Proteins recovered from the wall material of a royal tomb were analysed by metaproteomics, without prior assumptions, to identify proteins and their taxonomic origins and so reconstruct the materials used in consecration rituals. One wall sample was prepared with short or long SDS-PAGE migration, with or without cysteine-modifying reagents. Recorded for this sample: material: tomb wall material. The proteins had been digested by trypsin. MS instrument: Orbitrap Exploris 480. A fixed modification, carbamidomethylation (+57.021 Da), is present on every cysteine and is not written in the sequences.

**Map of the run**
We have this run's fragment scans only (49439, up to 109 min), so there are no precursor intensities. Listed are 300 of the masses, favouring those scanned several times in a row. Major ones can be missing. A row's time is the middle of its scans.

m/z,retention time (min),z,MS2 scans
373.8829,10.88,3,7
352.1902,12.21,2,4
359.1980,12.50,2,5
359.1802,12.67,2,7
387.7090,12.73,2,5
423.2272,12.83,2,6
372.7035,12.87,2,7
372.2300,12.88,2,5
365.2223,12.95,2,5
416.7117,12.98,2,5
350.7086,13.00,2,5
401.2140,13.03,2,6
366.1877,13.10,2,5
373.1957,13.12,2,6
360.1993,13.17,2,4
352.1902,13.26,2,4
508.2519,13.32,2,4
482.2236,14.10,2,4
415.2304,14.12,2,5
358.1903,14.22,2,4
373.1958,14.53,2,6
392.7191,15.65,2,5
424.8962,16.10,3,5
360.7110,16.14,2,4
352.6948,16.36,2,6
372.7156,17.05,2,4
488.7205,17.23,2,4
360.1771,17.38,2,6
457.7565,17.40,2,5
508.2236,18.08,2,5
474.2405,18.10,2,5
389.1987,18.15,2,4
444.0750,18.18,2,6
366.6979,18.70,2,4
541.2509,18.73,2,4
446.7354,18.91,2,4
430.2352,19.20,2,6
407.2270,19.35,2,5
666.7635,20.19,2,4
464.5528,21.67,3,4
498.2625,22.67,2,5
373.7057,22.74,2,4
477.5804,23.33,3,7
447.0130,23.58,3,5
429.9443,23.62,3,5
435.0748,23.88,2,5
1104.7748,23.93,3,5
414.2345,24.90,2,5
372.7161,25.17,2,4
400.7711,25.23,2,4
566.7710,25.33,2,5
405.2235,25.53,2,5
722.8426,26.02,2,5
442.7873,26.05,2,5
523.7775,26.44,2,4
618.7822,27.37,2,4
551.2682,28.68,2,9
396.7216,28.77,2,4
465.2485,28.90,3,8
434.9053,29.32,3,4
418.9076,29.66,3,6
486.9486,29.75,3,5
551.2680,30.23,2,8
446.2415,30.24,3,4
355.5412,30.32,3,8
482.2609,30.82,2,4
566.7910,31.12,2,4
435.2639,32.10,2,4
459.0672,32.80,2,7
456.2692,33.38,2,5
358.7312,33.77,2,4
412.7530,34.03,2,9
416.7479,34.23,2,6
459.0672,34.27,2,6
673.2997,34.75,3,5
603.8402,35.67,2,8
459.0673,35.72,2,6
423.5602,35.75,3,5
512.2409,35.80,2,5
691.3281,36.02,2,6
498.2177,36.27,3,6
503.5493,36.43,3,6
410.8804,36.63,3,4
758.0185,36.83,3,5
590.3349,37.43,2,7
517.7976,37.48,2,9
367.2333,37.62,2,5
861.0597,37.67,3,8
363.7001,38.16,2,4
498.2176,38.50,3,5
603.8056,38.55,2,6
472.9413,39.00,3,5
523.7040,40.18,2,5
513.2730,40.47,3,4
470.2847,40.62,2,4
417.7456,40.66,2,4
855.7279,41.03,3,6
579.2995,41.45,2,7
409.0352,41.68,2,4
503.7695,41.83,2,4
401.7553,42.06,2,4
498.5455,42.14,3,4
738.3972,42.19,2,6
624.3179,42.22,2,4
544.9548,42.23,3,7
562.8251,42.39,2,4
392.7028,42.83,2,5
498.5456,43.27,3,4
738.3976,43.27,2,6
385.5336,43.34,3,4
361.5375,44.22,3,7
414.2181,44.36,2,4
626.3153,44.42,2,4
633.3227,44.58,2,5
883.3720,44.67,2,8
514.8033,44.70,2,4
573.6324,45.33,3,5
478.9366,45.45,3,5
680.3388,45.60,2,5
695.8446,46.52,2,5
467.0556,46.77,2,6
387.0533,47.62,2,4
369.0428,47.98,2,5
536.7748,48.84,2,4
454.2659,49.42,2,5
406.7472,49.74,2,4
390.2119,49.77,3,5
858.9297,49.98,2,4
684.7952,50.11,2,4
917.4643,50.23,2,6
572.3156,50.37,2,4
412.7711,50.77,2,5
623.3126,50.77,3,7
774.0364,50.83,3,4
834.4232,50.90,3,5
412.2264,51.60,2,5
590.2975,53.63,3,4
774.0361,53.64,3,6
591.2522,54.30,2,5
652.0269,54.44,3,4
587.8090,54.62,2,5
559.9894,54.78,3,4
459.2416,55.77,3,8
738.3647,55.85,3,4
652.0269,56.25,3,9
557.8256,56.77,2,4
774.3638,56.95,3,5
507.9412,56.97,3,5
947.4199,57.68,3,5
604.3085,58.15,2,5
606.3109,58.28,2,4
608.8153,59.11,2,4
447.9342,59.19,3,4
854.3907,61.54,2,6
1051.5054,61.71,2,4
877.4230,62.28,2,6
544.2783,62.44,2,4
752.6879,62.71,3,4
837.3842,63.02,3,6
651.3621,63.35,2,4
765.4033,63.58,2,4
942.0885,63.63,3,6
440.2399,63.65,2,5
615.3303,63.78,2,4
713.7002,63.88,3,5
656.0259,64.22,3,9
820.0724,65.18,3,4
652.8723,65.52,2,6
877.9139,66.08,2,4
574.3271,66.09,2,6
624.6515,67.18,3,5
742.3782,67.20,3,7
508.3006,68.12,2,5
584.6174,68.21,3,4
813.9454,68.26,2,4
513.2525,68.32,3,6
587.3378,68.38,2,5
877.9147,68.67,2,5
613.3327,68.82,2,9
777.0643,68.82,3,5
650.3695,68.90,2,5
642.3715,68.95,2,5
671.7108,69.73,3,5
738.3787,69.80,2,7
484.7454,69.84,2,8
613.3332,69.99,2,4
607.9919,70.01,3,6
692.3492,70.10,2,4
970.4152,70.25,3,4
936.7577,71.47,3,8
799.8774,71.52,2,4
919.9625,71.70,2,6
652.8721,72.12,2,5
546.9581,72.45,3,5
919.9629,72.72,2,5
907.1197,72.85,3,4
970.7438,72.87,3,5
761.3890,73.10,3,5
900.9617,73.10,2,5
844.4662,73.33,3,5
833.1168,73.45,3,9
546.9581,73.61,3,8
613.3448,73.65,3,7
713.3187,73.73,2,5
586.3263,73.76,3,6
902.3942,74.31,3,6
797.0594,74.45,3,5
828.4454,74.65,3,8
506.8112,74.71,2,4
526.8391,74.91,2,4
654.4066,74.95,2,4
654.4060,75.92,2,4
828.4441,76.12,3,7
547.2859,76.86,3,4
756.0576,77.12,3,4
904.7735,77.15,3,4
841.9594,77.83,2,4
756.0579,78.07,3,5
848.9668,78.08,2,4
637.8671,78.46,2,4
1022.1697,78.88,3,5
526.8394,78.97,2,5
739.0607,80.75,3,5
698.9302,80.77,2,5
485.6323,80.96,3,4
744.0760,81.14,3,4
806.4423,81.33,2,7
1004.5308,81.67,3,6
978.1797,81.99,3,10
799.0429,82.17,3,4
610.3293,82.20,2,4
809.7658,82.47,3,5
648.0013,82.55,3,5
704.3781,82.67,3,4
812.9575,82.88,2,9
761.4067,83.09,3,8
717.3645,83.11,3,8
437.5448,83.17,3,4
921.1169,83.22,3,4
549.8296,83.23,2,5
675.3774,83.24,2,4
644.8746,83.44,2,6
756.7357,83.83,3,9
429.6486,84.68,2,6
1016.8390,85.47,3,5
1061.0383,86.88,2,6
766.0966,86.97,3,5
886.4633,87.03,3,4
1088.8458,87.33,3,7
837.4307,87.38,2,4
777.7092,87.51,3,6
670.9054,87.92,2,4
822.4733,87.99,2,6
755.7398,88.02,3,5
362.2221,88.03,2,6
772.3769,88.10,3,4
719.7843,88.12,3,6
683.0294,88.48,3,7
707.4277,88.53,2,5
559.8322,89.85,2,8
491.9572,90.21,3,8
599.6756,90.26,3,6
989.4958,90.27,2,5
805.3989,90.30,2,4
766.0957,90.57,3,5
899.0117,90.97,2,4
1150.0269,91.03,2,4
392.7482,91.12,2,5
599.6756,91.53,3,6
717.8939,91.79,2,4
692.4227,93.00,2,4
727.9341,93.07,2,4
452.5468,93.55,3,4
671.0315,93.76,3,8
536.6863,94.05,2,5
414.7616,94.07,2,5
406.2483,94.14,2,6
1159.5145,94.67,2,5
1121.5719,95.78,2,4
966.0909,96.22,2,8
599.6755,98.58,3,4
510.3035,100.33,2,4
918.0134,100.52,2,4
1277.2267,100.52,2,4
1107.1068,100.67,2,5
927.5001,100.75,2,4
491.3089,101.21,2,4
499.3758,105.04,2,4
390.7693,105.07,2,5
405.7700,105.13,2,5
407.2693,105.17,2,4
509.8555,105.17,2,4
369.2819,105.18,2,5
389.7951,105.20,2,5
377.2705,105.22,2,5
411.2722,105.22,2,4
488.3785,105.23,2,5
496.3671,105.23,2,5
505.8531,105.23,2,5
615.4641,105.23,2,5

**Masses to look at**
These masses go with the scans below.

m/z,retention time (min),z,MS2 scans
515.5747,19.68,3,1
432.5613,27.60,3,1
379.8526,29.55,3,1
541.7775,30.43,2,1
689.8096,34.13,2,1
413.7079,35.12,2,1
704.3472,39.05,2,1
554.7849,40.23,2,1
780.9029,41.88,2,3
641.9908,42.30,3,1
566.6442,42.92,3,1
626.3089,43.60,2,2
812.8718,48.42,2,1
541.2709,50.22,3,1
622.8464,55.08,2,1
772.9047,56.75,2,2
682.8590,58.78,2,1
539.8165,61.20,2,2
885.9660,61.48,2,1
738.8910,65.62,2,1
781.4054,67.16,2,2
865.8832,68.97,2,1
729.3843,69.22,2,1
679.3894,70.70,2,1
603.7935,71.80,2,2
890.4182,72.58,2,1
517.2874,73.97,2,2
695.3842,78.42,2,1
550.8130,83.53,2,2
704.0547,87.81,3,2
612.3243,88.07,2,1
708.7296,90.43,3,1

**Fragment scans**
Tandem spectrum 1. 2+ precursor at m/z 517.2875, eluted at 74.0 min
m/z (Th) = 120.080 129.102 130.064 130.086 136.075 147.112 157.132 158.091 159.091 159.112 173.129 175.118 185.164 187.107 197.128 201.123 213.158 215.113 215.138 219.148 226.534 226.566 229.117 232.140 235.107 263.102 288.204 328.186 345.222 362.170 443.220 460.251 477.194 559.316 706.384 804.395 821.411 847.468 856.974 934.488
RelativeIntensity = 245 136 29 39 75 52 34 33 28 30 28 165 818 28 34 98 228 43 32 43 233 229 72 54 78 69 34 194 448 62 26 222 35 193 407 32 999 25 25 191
Marked peaks:
mz,ion
120.080,imm F
158.091,y1-NH3
175.118,y1
201.123,a2
229.117,b2
328.186,b3
443.220,y4-NH3
460.251,y4
559.316,y5
706.384,y6
Sequence: EVVFVD[Methyl]GVR
P(correct): 55%
Other possibilities: none of these (prob. 45%)

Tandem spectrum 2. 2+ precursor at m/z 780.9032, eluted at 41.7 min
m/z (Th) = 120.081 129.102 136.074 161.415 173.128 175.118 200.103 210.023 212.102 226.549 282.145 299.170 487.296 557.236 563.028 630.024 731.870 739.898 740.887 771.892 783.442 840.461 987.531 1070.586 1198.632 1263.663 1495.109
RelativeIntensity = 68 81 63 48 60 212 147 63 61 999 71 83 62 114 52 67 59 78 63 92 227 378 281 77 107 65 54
Marked peaks:
mz,ion
120.081,imm F
175.118,y1
200.103,b2
282.145,b3-NH3
299.170,b3
487.296,y5
557.236,b5-NH3
771.892,p-H2O 2+
783.442,y8
840.461,y9
987.531,y10
1198.632,y12-CH4SO
Sequence: QAVQM[Oxidation]FGPAQAAVAR
P(correct): 99%

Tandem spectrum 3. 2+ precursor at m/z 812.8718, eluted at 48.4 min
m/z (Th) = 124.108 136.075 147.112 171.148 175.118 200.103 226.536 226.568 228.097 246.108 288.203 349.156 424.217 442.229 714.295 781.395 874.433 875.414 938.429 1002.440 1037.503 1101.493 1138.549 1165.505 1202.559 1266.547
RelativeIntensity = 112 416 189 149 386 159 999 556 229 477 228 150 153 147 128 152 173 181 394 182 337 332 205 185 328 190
Marked peaks:
mz,ion
136.075,imm Y
175.118,y1
228.097,b3-H2O
246.108,b3
288.203,y2
442.229,b5-H2O
1002.440,y7
1165.505,y8
1266.547,y9
Sequence: SGTLTYQM[Oxidation]M[Oxidation]YELR
P(correct): 95%

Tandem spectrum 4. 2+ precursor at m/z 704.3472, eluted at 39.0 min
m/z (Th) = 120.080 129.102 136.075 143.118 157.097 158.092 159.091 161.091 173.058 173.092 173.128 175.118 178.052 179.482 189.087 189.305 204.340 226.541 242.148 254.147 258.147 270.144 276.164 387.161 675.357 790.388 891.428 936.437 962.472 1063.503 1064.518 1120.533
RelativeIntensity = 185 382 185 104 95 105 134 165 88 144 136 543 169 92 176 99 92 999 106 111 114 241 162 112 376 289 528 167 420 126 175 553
Marked peaks:
mz,ion
129.102,int. VG-CO
157.097,int. VG
158.092,y1-NH3
161.091,a2
173.092,int. TA
175.118,y1
189.087,b2
270.144,b3-H2O
675.357,y6
790.388,y7
891.428,y8
962.472,y9
1063.503,y10
1120.533,y11
Sequence: STVGTATDANAMLR
P(correct): 99%

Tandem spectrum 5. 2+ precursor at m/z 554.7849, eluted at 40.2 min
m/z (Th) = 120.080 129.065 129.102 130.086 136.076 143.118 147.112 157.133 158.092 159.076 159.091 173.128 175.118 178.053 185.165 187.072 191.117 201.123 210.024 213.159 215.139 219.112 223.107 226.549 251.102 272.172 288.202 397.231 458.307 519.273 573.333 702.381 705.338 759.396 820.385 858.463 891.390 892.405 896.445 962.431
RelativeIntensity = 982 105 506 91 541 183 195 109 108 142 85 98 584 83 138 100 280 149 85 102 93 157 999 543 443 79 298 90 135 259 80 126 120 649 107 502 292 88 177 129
Marked peaks:
mz,ion
136.076,imm Y
158.092,y1-NH3
159.076,int. GE-CO
175.118,y1
187.072,int. GE
223.107,a2
251.102,b2
288.202,y2
458.307,y4
573.333,y5
702.381,y6
759.396,y7
858.463,y8
Sequence: SYVGEDVAIR
P(correct): 99%

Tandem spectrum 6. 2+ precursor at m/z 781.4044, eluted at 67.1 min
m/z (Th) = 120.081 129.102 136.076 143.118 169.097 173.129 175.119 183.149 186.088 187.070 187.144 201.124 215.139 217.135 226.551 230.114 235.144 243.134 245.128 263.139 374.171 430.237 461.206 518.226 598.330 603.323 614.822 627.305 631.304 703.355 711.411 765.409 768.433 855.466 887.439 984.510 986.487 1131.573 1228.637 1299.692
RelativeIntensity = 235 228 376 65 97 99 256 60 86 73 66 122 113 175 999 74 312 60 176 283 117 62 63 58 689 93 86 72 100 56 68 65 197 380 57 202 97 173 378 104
Marked peaks:
mz,ion
120.081,imm F
136.076,imm Y
169.097,int. AP
175.119,y1
235.144,a2
245.128,b2-H2O
263.139,b2
374.171,int. PFE
430.237,y4
461.206,int. PFES
518.226,int. PFESG
598.330,y6
614.822,y12 2+
631.304,int. PFESGL
711.411,y7
768.433,y8
855.466,y9
984.510,y10
1131.573,y11
1228.637,y12
1299.692,y13
Sequence: VYAPFESGLPAPTGR
P(correct): 99%

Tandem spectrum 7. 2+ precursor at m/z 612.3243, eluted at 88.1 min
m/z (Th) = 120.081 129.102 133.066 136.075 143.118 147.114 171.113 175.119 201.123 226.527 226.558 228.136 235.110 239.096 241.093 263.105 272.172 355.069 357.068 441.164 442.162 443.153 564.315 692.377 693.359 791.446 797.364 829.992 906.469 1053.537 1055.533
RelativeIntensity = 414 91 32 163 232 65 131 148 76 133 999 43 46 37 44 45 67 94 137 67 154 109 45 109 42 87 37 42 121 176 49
Marked peaks:
mz,ion
120.081,imm F
143.118,a2
171.113,b2
175.119,y1
564.315,y4
692.377,y5
791.446,y6
906.469,y7
1053.537,y8
Sequence: AVFDVQEFLR
P(correct): 99%

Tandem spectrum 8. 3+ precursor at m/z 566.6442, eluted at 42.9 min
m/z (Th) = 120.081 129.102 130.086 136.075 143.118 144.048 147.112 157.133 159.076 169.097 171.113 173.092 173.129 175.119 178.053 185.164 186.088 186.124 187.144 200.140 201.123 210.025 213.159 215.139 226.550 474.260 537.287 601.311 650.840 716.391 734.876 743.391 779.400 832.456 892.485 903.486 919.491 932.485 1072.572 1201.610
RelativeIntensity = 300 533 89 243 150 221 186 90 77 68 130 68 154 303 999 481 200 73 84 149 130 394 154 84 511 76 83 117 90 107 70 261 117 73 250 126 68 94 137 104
Marked peaks:
mz,ion
175.119,y1
185.164,a2
213.159,b2
474.260,y4
601.311,y11 2+
650.840,y12 2+
716.391,y6
734.876,y14-NH3 2+
743.391,y14 2+
1072.572,y10
1201.610,y11
Sequence: LVANVEGGNKELEGLR
P(correct): 90%

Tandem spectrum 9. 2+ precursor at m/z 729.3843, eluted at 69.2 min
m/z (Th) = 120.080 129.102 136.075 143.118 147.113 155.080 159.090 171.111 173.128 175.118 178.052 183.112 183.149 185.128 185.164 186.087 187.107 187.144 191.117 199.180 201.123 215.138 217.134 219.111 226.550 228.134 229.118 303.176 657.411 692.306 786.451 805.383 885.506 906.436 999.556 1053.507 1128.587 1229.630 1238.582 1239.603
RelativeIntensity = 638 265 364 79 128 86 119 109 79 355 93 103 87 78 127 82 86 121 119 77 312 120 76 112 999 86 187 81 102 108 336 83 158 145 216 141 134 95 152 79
Marked peaks:
mz,ion
175.118,y1
201.123,a2
229.118,b2
657.411,y5
786.451,y6
885.506,y7
999.556,y8
1128.587,y9
1229.630,y10
Sequence: DLTENVEQLQIR
P(correct): 99%

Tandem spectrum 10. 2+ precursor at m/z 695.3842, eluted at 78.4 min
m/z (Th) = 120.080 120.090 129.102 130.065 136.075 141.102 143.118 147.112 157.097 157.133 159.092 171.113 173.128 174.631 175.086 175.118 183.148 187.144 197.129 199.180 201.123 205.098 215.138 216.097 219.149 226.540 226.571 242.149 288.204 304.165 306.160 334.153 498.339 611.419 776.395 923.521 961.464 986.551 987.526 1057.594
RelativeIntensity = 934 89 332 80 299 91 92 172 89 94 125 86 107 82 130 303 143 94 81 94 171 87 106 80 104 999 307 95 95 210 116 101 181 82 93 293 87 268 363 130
Marked peaks:
mz,ion
120.080,imm F
129.102,a2
157.097,b2
175.118,y1
288.204,y2
304.165,b3
498.339,y4
611.419,y5
987.526,y9
Sequence: VGFVGGM[Oxidation]DIPLIR
P(correct): 99%

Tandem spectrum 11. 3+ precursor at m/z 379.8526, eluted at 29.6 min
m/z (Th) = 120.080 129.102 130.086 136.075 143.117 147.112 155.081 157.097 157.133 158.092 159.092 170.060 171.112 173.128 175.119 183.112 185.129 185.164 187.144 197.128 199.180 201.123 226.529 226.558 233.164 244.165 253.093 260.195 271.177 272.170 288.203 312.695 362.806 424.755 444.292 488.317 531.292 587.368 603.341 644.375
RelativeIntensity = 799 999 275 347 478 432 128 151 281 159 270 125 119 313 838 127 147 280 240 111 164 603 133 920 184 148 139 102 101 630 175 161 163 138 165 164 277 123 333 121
Marked peaks: no assignments
Sequence: unassigned

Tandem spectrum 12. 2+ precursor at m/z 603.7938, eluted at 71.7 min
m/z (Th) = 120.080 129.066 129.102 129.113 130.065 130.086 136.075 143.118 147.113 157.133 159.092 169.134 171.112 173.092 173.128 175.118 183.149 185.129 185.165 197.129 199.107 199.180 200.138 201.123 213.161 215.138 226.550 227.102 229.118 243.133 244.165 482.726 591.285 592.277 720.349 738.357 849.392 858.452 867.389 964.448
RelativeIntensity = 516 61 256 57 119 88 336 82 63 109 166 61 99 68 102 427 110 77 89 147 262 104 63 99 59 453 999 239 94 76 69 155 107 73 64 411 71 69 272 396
Marked peaks:
mz,ion
120.080,imm F
129.113,imm R
159.092,imm W
175.118,y1
199.107,int. PE-CO
215.138,a2
227.102,int. PE
243.133,b2
482.726,y7 2+
591.285,y4
720.349,y5-H2O
738.357,y5
849.392,y6-H2O
867.389,y6
964.448,y7
Sequence: ELPEFTWER
P(correct): 99%

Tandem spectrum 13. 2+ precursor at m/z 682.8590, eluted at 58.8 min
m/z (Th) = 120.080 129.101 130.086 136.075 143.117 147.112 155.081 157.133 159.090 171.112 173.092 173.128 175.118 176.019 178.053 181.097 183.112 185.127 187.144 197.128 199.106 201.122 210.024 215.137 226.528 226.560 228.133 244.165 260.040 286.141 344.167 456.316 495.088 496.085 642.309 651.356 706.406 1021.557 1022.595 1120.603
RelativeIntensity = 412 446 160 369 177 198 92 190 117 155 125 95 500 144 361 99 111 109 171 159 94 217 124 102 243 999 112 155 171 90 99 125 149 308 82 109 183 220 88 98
Marked peaks:
mz,ion
129.101,y1-H2O
130.086,y1-NH3
136.075,imm Y
147.112,y1
181.097,b2-CH4SO
344.167,b3
456.316,y4
706.406,y6
1021.557,y9
1120.603,y10
Sequence: M[Oxidation]PVDSIYSPVLK
P(correct): 90%

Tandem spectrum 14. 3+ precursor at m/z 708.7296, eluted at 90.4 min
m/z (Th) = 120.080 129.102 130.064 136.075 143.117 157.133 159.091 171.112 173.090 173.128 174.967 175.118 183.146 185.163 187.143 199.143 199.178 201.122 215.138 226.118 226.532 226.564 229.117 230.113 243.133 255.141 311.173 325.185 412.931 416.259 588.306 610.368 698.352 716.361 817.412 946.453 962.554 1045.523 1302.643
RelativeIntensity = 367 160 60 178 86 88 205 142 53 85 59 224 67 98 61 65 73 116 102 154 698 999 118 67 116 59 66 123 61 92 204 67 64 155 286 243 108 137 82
Marked peaks: no assignments
Sequence: no confident match

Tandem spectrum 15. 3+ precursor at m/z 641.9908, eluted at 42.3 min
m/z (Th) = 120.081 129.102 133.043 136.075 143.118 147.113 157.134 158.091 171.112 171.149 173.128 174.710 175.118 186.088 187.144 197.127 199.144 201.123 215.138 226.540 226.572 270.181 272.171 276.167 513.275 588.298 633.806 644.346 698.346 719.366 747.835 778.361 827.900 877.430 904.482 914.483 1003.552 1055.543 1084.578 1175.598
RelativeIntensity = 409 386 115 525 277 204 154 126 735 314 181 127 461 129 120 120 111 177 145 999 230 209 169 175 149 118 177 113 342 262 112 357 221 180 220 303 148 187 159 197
Marked peaks:
mz,ion
133.043,imm C(cam)
136.075,imm Y
143.118,a2
158.091,y1-NH3
171.112,b2
171.149,int. VV-CO
173.128,int. SL-CO
175.118,y1
199.144,int. VV
201.123,int. SL
270.181,b3
588.298,y12 2+
698.346,y14 2+
719.366,y7
778.361,y15 2+
827.900,y16 2+
877.430,y17 2+
904.482,y9
1003.552,y10
1175.598,y12
Sequence: VAVVCGYGDVGKGSAESLR
P(correct): 99%

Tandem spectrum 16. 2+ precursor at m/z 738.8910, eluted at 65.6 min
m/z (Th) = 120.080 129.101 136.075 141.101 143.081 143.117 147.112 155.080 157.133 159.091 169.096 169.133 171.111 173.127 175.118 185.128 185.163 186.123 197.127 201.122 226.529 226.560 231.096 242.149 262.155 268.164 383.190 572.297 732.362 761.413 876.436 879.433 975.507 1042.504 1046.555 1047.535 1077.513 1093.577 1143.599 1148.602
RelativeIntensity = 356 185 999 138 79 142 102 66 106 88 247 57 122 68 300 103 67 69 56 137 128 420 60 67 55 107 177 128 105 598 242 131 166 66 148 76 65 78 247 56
Marked peaks:
mz,ion
136.075,imm Y
141.101,int. PA-CO
143.117,a2
169.096,int. PA
171.111,b2
175.118,y1
262.155,y2
268.164,int. PAV
383.190,int. PAVD
572.297,y11 2+
761.413,y7
876.436,y8
975.507,y9
1046.555,y10
1143.599,y11
Sequence: GIYPAVDPLTSTSR
P(correct): 65%
Other possibilities: GLYPAVDPLTSTSR (prob. 30%)

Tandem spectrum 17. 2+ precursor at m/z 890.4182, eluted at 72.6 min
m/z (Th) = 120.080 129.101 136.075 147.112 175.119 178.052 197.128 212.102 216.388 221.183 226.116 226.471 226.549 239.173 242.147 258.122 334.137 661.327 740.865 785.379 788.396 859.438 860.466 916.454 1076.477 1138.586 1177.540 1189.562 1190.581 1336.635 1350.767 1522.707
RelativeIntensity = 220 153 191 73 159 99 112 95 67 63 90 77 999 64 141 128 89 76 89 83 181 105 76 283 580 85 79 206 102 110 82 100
Marked peaks:
mz,ion
120.080,imm F
175.119,y1
258.122,b2
334.137,int. ADF
788.396,y9
859.438,y10
916.454,y11
1076.477,y12
1189.562,y13
1336.635,y14
1522.707,y16
Sequence: AWADFICGAGQATGGAAR
P(correct): 90%

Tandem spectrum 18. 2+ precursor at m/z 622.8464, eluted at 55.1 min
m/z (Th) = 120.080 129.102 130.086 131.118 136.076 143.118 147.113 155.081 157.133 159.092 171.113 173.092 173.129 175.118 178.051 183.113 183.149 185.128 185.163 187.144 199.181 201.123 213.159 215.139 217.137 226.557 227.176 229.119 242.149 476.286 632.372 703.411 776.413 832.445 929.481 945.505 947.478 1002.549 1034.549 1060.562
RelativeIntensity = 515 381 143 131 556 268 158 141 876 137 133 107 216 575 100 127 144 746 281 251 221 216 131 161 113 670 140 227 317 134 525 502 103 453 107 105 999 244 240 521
Marked peaks:
mz,ion
157.133,a2
173.129,int. VT-CO
175.118,y1
183.113,int. VT-H2O
185.128,b2
199.181,int. LL-CO
201.123,int. VT
227.176,int. LL
229.119,int. LD
476.286,y4
632.372,y6
703.411,y7
832.445,y8
947.478,y9
1060.562,y10
Sequence: ALLDEAGVTVTR
P(correct): 99%

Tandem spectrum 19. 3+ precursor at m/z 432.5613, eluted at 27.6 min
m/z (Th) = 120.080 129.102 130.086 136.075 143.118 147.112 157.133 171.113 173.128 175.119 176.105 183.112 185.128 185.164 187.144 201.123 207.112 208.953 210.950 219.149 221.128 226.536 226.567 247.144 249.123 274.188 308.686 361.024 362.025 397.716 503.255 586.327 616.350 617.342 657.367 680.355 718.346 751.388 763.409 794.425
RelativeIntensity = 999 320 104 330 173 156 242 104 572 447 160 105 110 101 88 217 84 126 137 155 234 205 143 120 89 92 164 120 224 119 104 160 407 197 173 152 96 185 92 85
Marked peaks:
mz,ion
173.128,a2
175.119,y1
183.112,b2-H2O
201.123,b2
397.716,y8 2+
586.327,y6
657.367,y7
794.425,y8
Sequence: SLDSVHASGPLGR
P(correct): 90%

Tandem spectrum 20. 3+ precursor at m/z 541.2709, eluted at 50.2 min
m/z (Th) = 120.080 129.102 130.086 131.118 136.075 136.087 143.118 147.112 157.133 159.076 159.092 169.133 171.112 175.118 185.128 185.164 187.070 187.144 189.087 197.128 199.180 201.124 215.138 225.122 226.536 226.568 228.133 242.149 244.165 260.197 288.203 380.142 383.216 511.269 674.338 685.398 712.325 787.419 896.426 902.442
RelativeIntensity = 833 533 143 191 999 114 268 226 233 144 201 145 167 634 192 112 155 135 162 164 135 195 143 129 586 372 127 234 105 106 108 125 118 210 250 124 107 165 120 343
Marked peaks:
mz,ion
136.075,imm Y
175.118,y1
225.122,b2-NH3
242.149,b2
380.142,int. TDY
383.216,y3
511.269,y4
674.338,y5
787.419,y6
902.442,y7
Sequence: LQTDYVDLYQAHR
P(correct): 99%

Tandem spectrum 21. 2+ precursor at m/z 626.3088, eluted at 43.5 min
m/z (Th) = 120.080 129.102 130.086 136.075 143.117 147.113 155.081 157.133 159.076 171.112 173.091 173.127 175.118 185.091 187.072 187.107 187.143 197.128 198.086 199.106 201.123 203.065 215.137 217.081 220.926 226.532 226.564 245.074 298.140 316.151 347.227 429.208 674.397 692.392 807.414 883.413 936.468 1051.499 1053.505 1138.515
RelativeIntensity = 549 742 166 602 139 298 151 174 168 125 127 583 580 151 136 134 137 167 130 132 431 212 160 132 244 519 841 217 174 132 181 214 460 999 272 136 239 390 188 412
Marked peaks:
mz,ion
120.080,imm F
129.102,y1-H2O
130.086,y1-NH3
147.113,y1
171.112,int. PT-CO
173.127,a2
199.106,int. PT
201.123,b2
203.065,int. SD
217.081,int. DE-CO
245.074,int. DE
298.140,b3-H2O
316.151,b3
347.227,y3
674.397,y6-H2O
692.392,y6
807.414,y7
936.468,y8
1051.499,y9
1138.515,y10
Sequence: LSDEDPTFTVK
P(correct): 99%

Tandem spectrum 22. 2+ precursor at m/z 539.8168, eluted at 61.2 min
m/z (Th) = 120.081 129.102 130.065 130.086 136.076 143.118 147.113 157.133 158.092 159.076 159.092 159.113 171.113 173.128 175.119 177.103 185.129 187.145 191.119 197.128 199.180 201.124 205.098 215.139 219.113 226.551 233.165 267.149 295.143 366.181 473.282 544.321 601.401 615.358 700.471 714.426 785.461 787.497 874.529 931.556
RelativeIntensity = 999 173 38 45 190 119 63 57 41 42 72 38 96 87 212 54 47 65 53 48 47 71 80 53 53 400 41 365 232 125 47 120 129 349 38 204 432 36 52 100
Marked peaks:
mz,ion
120.081,imm F
158.092,y1-NH3
175.119,y1
177.103,a2
205.098,b2
601.401,y5
700.471,y6
787.497,y7
874.529,y8
931.556,y9
Sequence: FGSSVTLLVR
P(correct): 99%

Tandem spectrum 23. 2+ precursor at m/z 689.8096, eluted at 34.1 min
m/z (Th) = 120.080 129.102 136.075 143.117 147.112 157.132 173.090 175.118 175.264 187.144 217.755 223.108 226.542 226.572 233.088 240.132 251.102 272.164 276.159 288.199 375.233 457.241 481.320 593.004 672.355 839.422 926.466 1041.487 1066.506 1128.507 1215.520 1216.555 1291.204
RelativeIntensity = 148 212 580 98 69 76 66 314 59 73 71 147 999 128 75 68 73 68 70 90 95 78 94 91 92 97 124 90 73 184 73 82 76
Marked peaks:
mz,ion
136.075,imm Y
175.118,y1
223.108,a2
233.088,b2-H2O
251.102,b2
375.233,y3
839.422,y7
1041.487,y9
1128.507,y10
Sequence: YSSDSSYVDVTR
P(correct): 99%

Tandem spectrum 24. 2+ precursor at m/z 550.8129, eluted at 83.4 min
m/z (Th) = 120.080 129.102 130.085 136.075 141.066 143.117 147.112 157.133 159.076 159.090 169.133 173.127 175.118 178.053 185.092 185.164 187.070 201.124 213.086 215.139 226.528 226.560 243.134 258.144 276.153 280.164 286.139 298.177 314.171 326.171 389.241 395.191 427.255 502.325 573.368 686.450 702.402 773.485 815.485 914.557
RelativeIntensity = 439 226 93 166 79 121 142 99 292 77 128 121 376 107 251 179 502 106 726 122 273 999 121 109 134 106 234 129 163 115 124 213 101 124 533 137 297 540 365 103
Marked peaks:
mz,ion
129.102,y1-H2O
130.085,y1-NH3
147.112,y1
159.076,a2
187.070,b2
258.144,a3
276.153,y2
286.139,b3
314.171,int. LEA
389.241,y3
427.255,int. LEAL
502.325,y4
573.368,y5
702.402,y6
815.485,y7
914.557,y8
Sequence: DAVLEALLEK
P(correct): 99%

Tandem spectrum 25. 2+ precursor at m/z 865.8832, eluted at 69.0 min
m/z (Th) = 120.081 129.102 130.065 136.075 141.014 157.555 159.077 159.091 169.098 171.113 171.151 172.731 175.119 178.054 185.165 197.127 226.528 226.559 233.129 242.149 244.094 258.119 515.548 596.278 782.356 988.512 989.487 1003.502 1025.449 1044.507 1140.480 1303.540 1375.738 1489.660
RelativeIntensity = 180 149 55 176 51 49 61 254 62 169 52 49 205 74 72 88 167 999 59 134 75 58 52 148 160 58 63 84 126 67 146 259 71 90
Marked peaks:
mz,ion
136.075,imm Y
159.091,imm W
171.113,b2
175.119,y1
242.149,b3
596.278,y5
782.356,y6
1025.449,y8
1140.480,y9
1303.540,y10
Sequence: VAAWYDNEWGYSNR
P(correct): 99%

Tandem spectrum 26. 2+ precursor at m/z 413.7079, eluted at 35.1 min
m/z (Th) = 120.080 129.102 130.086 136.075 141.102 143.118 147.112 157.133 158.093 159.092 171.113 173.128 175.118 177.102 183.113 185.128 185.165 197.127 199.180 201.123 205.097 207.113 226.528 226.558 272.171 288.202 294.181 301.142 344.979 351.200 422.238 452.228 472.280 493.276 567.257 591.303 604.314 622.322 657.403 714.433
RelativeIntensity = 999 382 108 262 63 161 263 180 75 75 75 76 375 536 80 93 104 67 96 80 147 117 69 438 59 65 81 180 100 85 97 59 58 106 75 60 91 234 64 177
Marked peaks:
mz,ion
120.080,imm F
129.102,y1-H2O
130.086,y1-NH3
147.112,y1
177.102,a2
205.097,b2
294.181,y2
351.200,y3
422.238,y4
493.276,y5
604.314,y6-H2O
622.322,y6
Sequence: GFEAAGFK
P(correct): 95%

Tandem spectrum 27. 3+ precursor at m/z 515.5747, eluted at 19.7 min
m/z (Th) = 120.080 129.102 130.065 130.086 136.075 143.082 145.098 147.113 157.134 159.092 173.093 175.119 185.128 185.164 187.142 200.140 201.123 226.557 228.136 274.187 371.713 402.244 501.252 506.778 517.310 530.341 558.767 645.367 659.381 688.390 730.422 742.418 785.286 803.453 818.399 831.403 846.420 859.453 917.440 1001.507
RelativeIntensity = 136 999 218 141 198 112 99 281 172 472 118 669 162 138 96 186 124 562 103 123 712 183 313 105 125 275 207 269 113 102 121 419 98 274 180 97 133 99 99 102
Marked peaks:
mz,ion
159.092,imm W
175.119,y1
200.140,int. QV-CO
228.136,int. QV
274.187,y2
371.713,y6 2+
402.244,y3
501.252,y9 2+
530.341,y4
558.767,y10 2+
645.367,y5
742.418,y6
785.286,b7-H2O
1001.507,y9
Sequence: QNWDSGDPDKQVR
P(correct): 99%

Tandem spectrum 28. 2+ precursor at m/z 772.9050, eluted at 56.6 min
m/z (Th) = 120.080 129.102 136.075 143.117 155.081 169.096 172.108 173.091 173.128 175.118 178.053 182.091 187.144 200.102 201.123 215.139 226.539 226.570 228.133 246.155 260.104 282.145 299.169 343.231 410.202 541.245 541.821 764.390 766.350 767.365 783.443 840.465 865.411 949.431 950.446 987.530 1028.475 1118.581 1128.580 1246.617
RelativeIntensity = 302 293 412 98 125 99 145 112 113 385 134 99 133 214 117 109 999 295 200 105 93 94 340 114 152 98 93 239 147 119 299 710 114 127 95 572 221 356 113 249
Compared with scan 2, this peptide measures about 16.00 Da lighter. Recurring here: that scan's b2, b3, y1, y8, y9 and y10.
Marked peaks:
mz,ion
120.080,imm F
155.081,int. GP
169.096,int. PA
172.108,a2
175.118,y1
182.091,b2-H2O
200.102,b2
228.133,int. VQ
246.155,y2
260.104,int. QM
282.145,b3-NH3
299.169,b3
410.202,b4-NH3
541.245,b5-NH3
764.390,p-NH3 2+
783.443,y8
840.465,y9
987.530,y10
1118.581,y11
Sequence: QAVQMFGPAQAAVAR
P(correct): 99%

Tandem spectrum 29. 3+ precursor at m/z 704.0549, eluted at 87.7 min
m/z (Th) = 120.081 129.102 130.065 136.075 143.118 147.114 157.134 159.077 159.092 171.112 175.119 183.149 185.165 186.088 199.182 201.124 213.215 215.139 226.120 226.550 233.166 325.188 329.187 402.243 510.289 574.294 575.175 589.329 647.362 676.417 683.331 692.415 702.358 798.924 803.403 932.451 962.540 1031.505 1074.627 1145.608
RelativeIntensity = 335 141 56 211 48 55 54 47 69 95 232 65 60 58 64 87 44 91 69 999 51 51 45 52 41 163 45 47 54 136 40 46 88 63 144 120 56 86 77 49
Marked peaks:
mz,ion
143.118,a2
171.112,b2
175.119,y1
325.188,int. PQV
402.243,y3
574.294,y5
702.358,y6
803.403,y7
932.451,y8
1031.505,y9
Sequence: LGLPQVTLASVVETQGDQVR
P(correct): 90%

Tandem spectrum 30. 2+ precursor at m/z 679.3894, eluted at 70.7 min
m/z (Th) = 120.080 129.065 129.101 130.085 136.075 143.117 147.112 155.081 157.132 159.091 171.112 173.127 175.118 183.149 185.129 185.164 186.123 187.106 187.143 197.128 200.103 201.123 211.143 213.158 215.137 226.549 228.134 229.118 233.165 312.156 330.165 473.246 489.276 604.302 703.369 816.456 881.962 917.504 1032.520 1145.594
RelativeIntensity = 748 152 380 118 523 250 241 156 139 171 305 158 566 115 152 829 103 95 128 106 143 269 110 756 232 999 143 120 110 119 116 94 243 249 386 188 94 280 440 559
Marked peaks:
mz,ion
175.118,y1
185.164,a2
213.158,b2
312.156,int. SIE-H2O
330.165,int. SIE
473.246,y8 2+
489.276,y4
604.302,y5
703.369,y6
1032.520,y9
Sequence: LVLSIEVDEGKR
P(correct): 95%

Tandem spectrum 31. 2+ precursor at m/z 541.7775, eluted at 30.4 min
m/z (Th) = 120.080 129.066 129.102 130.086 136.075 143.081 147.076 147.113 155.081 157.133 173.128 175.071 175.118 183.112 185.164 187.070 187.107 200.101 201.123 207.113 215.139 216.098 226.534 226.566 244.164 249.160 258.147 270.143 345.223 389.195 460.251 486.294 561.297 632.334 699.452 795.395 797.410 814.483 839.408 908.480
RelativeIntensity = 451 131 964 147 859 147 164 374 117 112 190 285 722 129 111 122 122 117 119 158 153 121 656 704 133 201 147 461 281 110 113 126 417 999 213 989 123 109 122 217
Marked peaks:
mz,ion
136.075,imm Y
147.076,a2
173.128,int. SL-CO
175.071,b2
175.118,y1
183.112,int. SL-H2O
201.123,int. SL
270.143,b3-H2O
345.223,y3
389.195,y7-H2O 2+
460.251,y4
561.297,y5
632.334,y6
795.395,y7
908.480,y8
Sequence: SSLYATDVAR
P(correct): 99%

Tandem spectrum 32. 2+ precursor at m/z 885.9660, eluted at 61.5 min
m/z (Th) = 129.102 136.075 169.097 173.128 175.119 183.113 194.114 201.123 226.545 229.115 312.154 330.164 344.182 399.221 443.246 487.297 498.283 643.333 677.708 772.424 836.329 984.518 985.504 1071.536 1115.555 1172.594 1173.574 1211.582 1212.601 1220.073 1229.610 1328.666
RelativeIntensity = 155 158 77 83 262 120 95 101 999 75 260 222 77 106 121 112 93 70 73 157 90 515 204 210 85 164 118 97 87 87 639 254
Marked peaks:
mz,ion
173.128,a2
175.119,y1
183.113,b2-H2O
201.123,b2
312.154,b3-H2O
330.164,b3
399.221,int. EIVG
443.246,b4
487.297,y4
984.518,y9
1071.536,y10
1172.594,y11
1211.582,y12-H2O
1212.601,y12-NH3
1229.610,y12
1328.666,y13
Sequence: ISEIVGTSPEGVDQAIR
P(correct): 99%

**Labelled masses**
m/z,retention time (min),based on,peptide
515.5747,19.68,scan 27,QNWDSGDPDKQVR
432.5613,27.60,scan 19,SLDSVHASGPLGR
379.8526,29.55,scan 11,unknown
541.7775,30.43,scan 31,SSLYATDVAR
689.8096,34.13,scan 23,YSSDSSYVDVTR
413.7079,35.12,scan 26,GFEAAGFK
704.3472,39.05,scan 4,STVGTATDANAMLR
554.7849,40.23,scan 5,SYVGEDVAIR
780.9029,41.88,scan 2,QAVQM[Oxidation]FGPAQAAVAR
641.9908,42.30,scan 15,VAVVCGYGDVGKGSAESLR
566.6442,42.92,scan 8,LVANVEGGNKELEGLR
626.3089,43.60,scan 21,LSDEDPTFTVK
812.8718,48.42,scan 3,SGTLTYQM[Oxidation]M[Oxidation]YELR
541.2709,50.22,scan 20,LQTDYVDLYQAHR
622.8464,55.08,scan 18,ALLDEAGVTVTR
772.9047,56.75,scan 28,QAVQMFGPAQAAVAR
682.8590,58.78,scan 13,M[Oxidation]PVDSIYSPVLK
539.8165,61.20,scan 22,FGSSVTLLVR
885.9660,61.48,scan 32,ISEIVGTSPEGVDQAIR
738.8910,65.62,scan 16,GIYPAVDPLTSTSR (I or L uncertain)
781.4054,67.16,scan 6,VYAPFESGLPAPTGR
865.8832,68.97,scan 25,VAAWYDNEWGYSNR
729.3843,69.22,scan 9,DLTENVEQLQIR
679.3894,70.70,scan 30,LVLSIEVDEGKR
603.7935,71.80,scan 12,ELPEFTWER
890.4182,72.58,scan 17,AWADFICGAGQATGGAAR
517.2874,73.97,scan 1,EVVFVD[Methyl]GVR (uncertain)
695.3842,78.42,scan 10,VGFVGGM[Oxidation]DIPLIR
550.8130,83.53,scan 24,DAVLEALLEK
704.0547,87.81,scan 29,LGLPQVTLASVVETQGDQVR
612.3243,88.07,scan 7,AVFDVQEFLR
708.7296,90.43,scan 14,unknown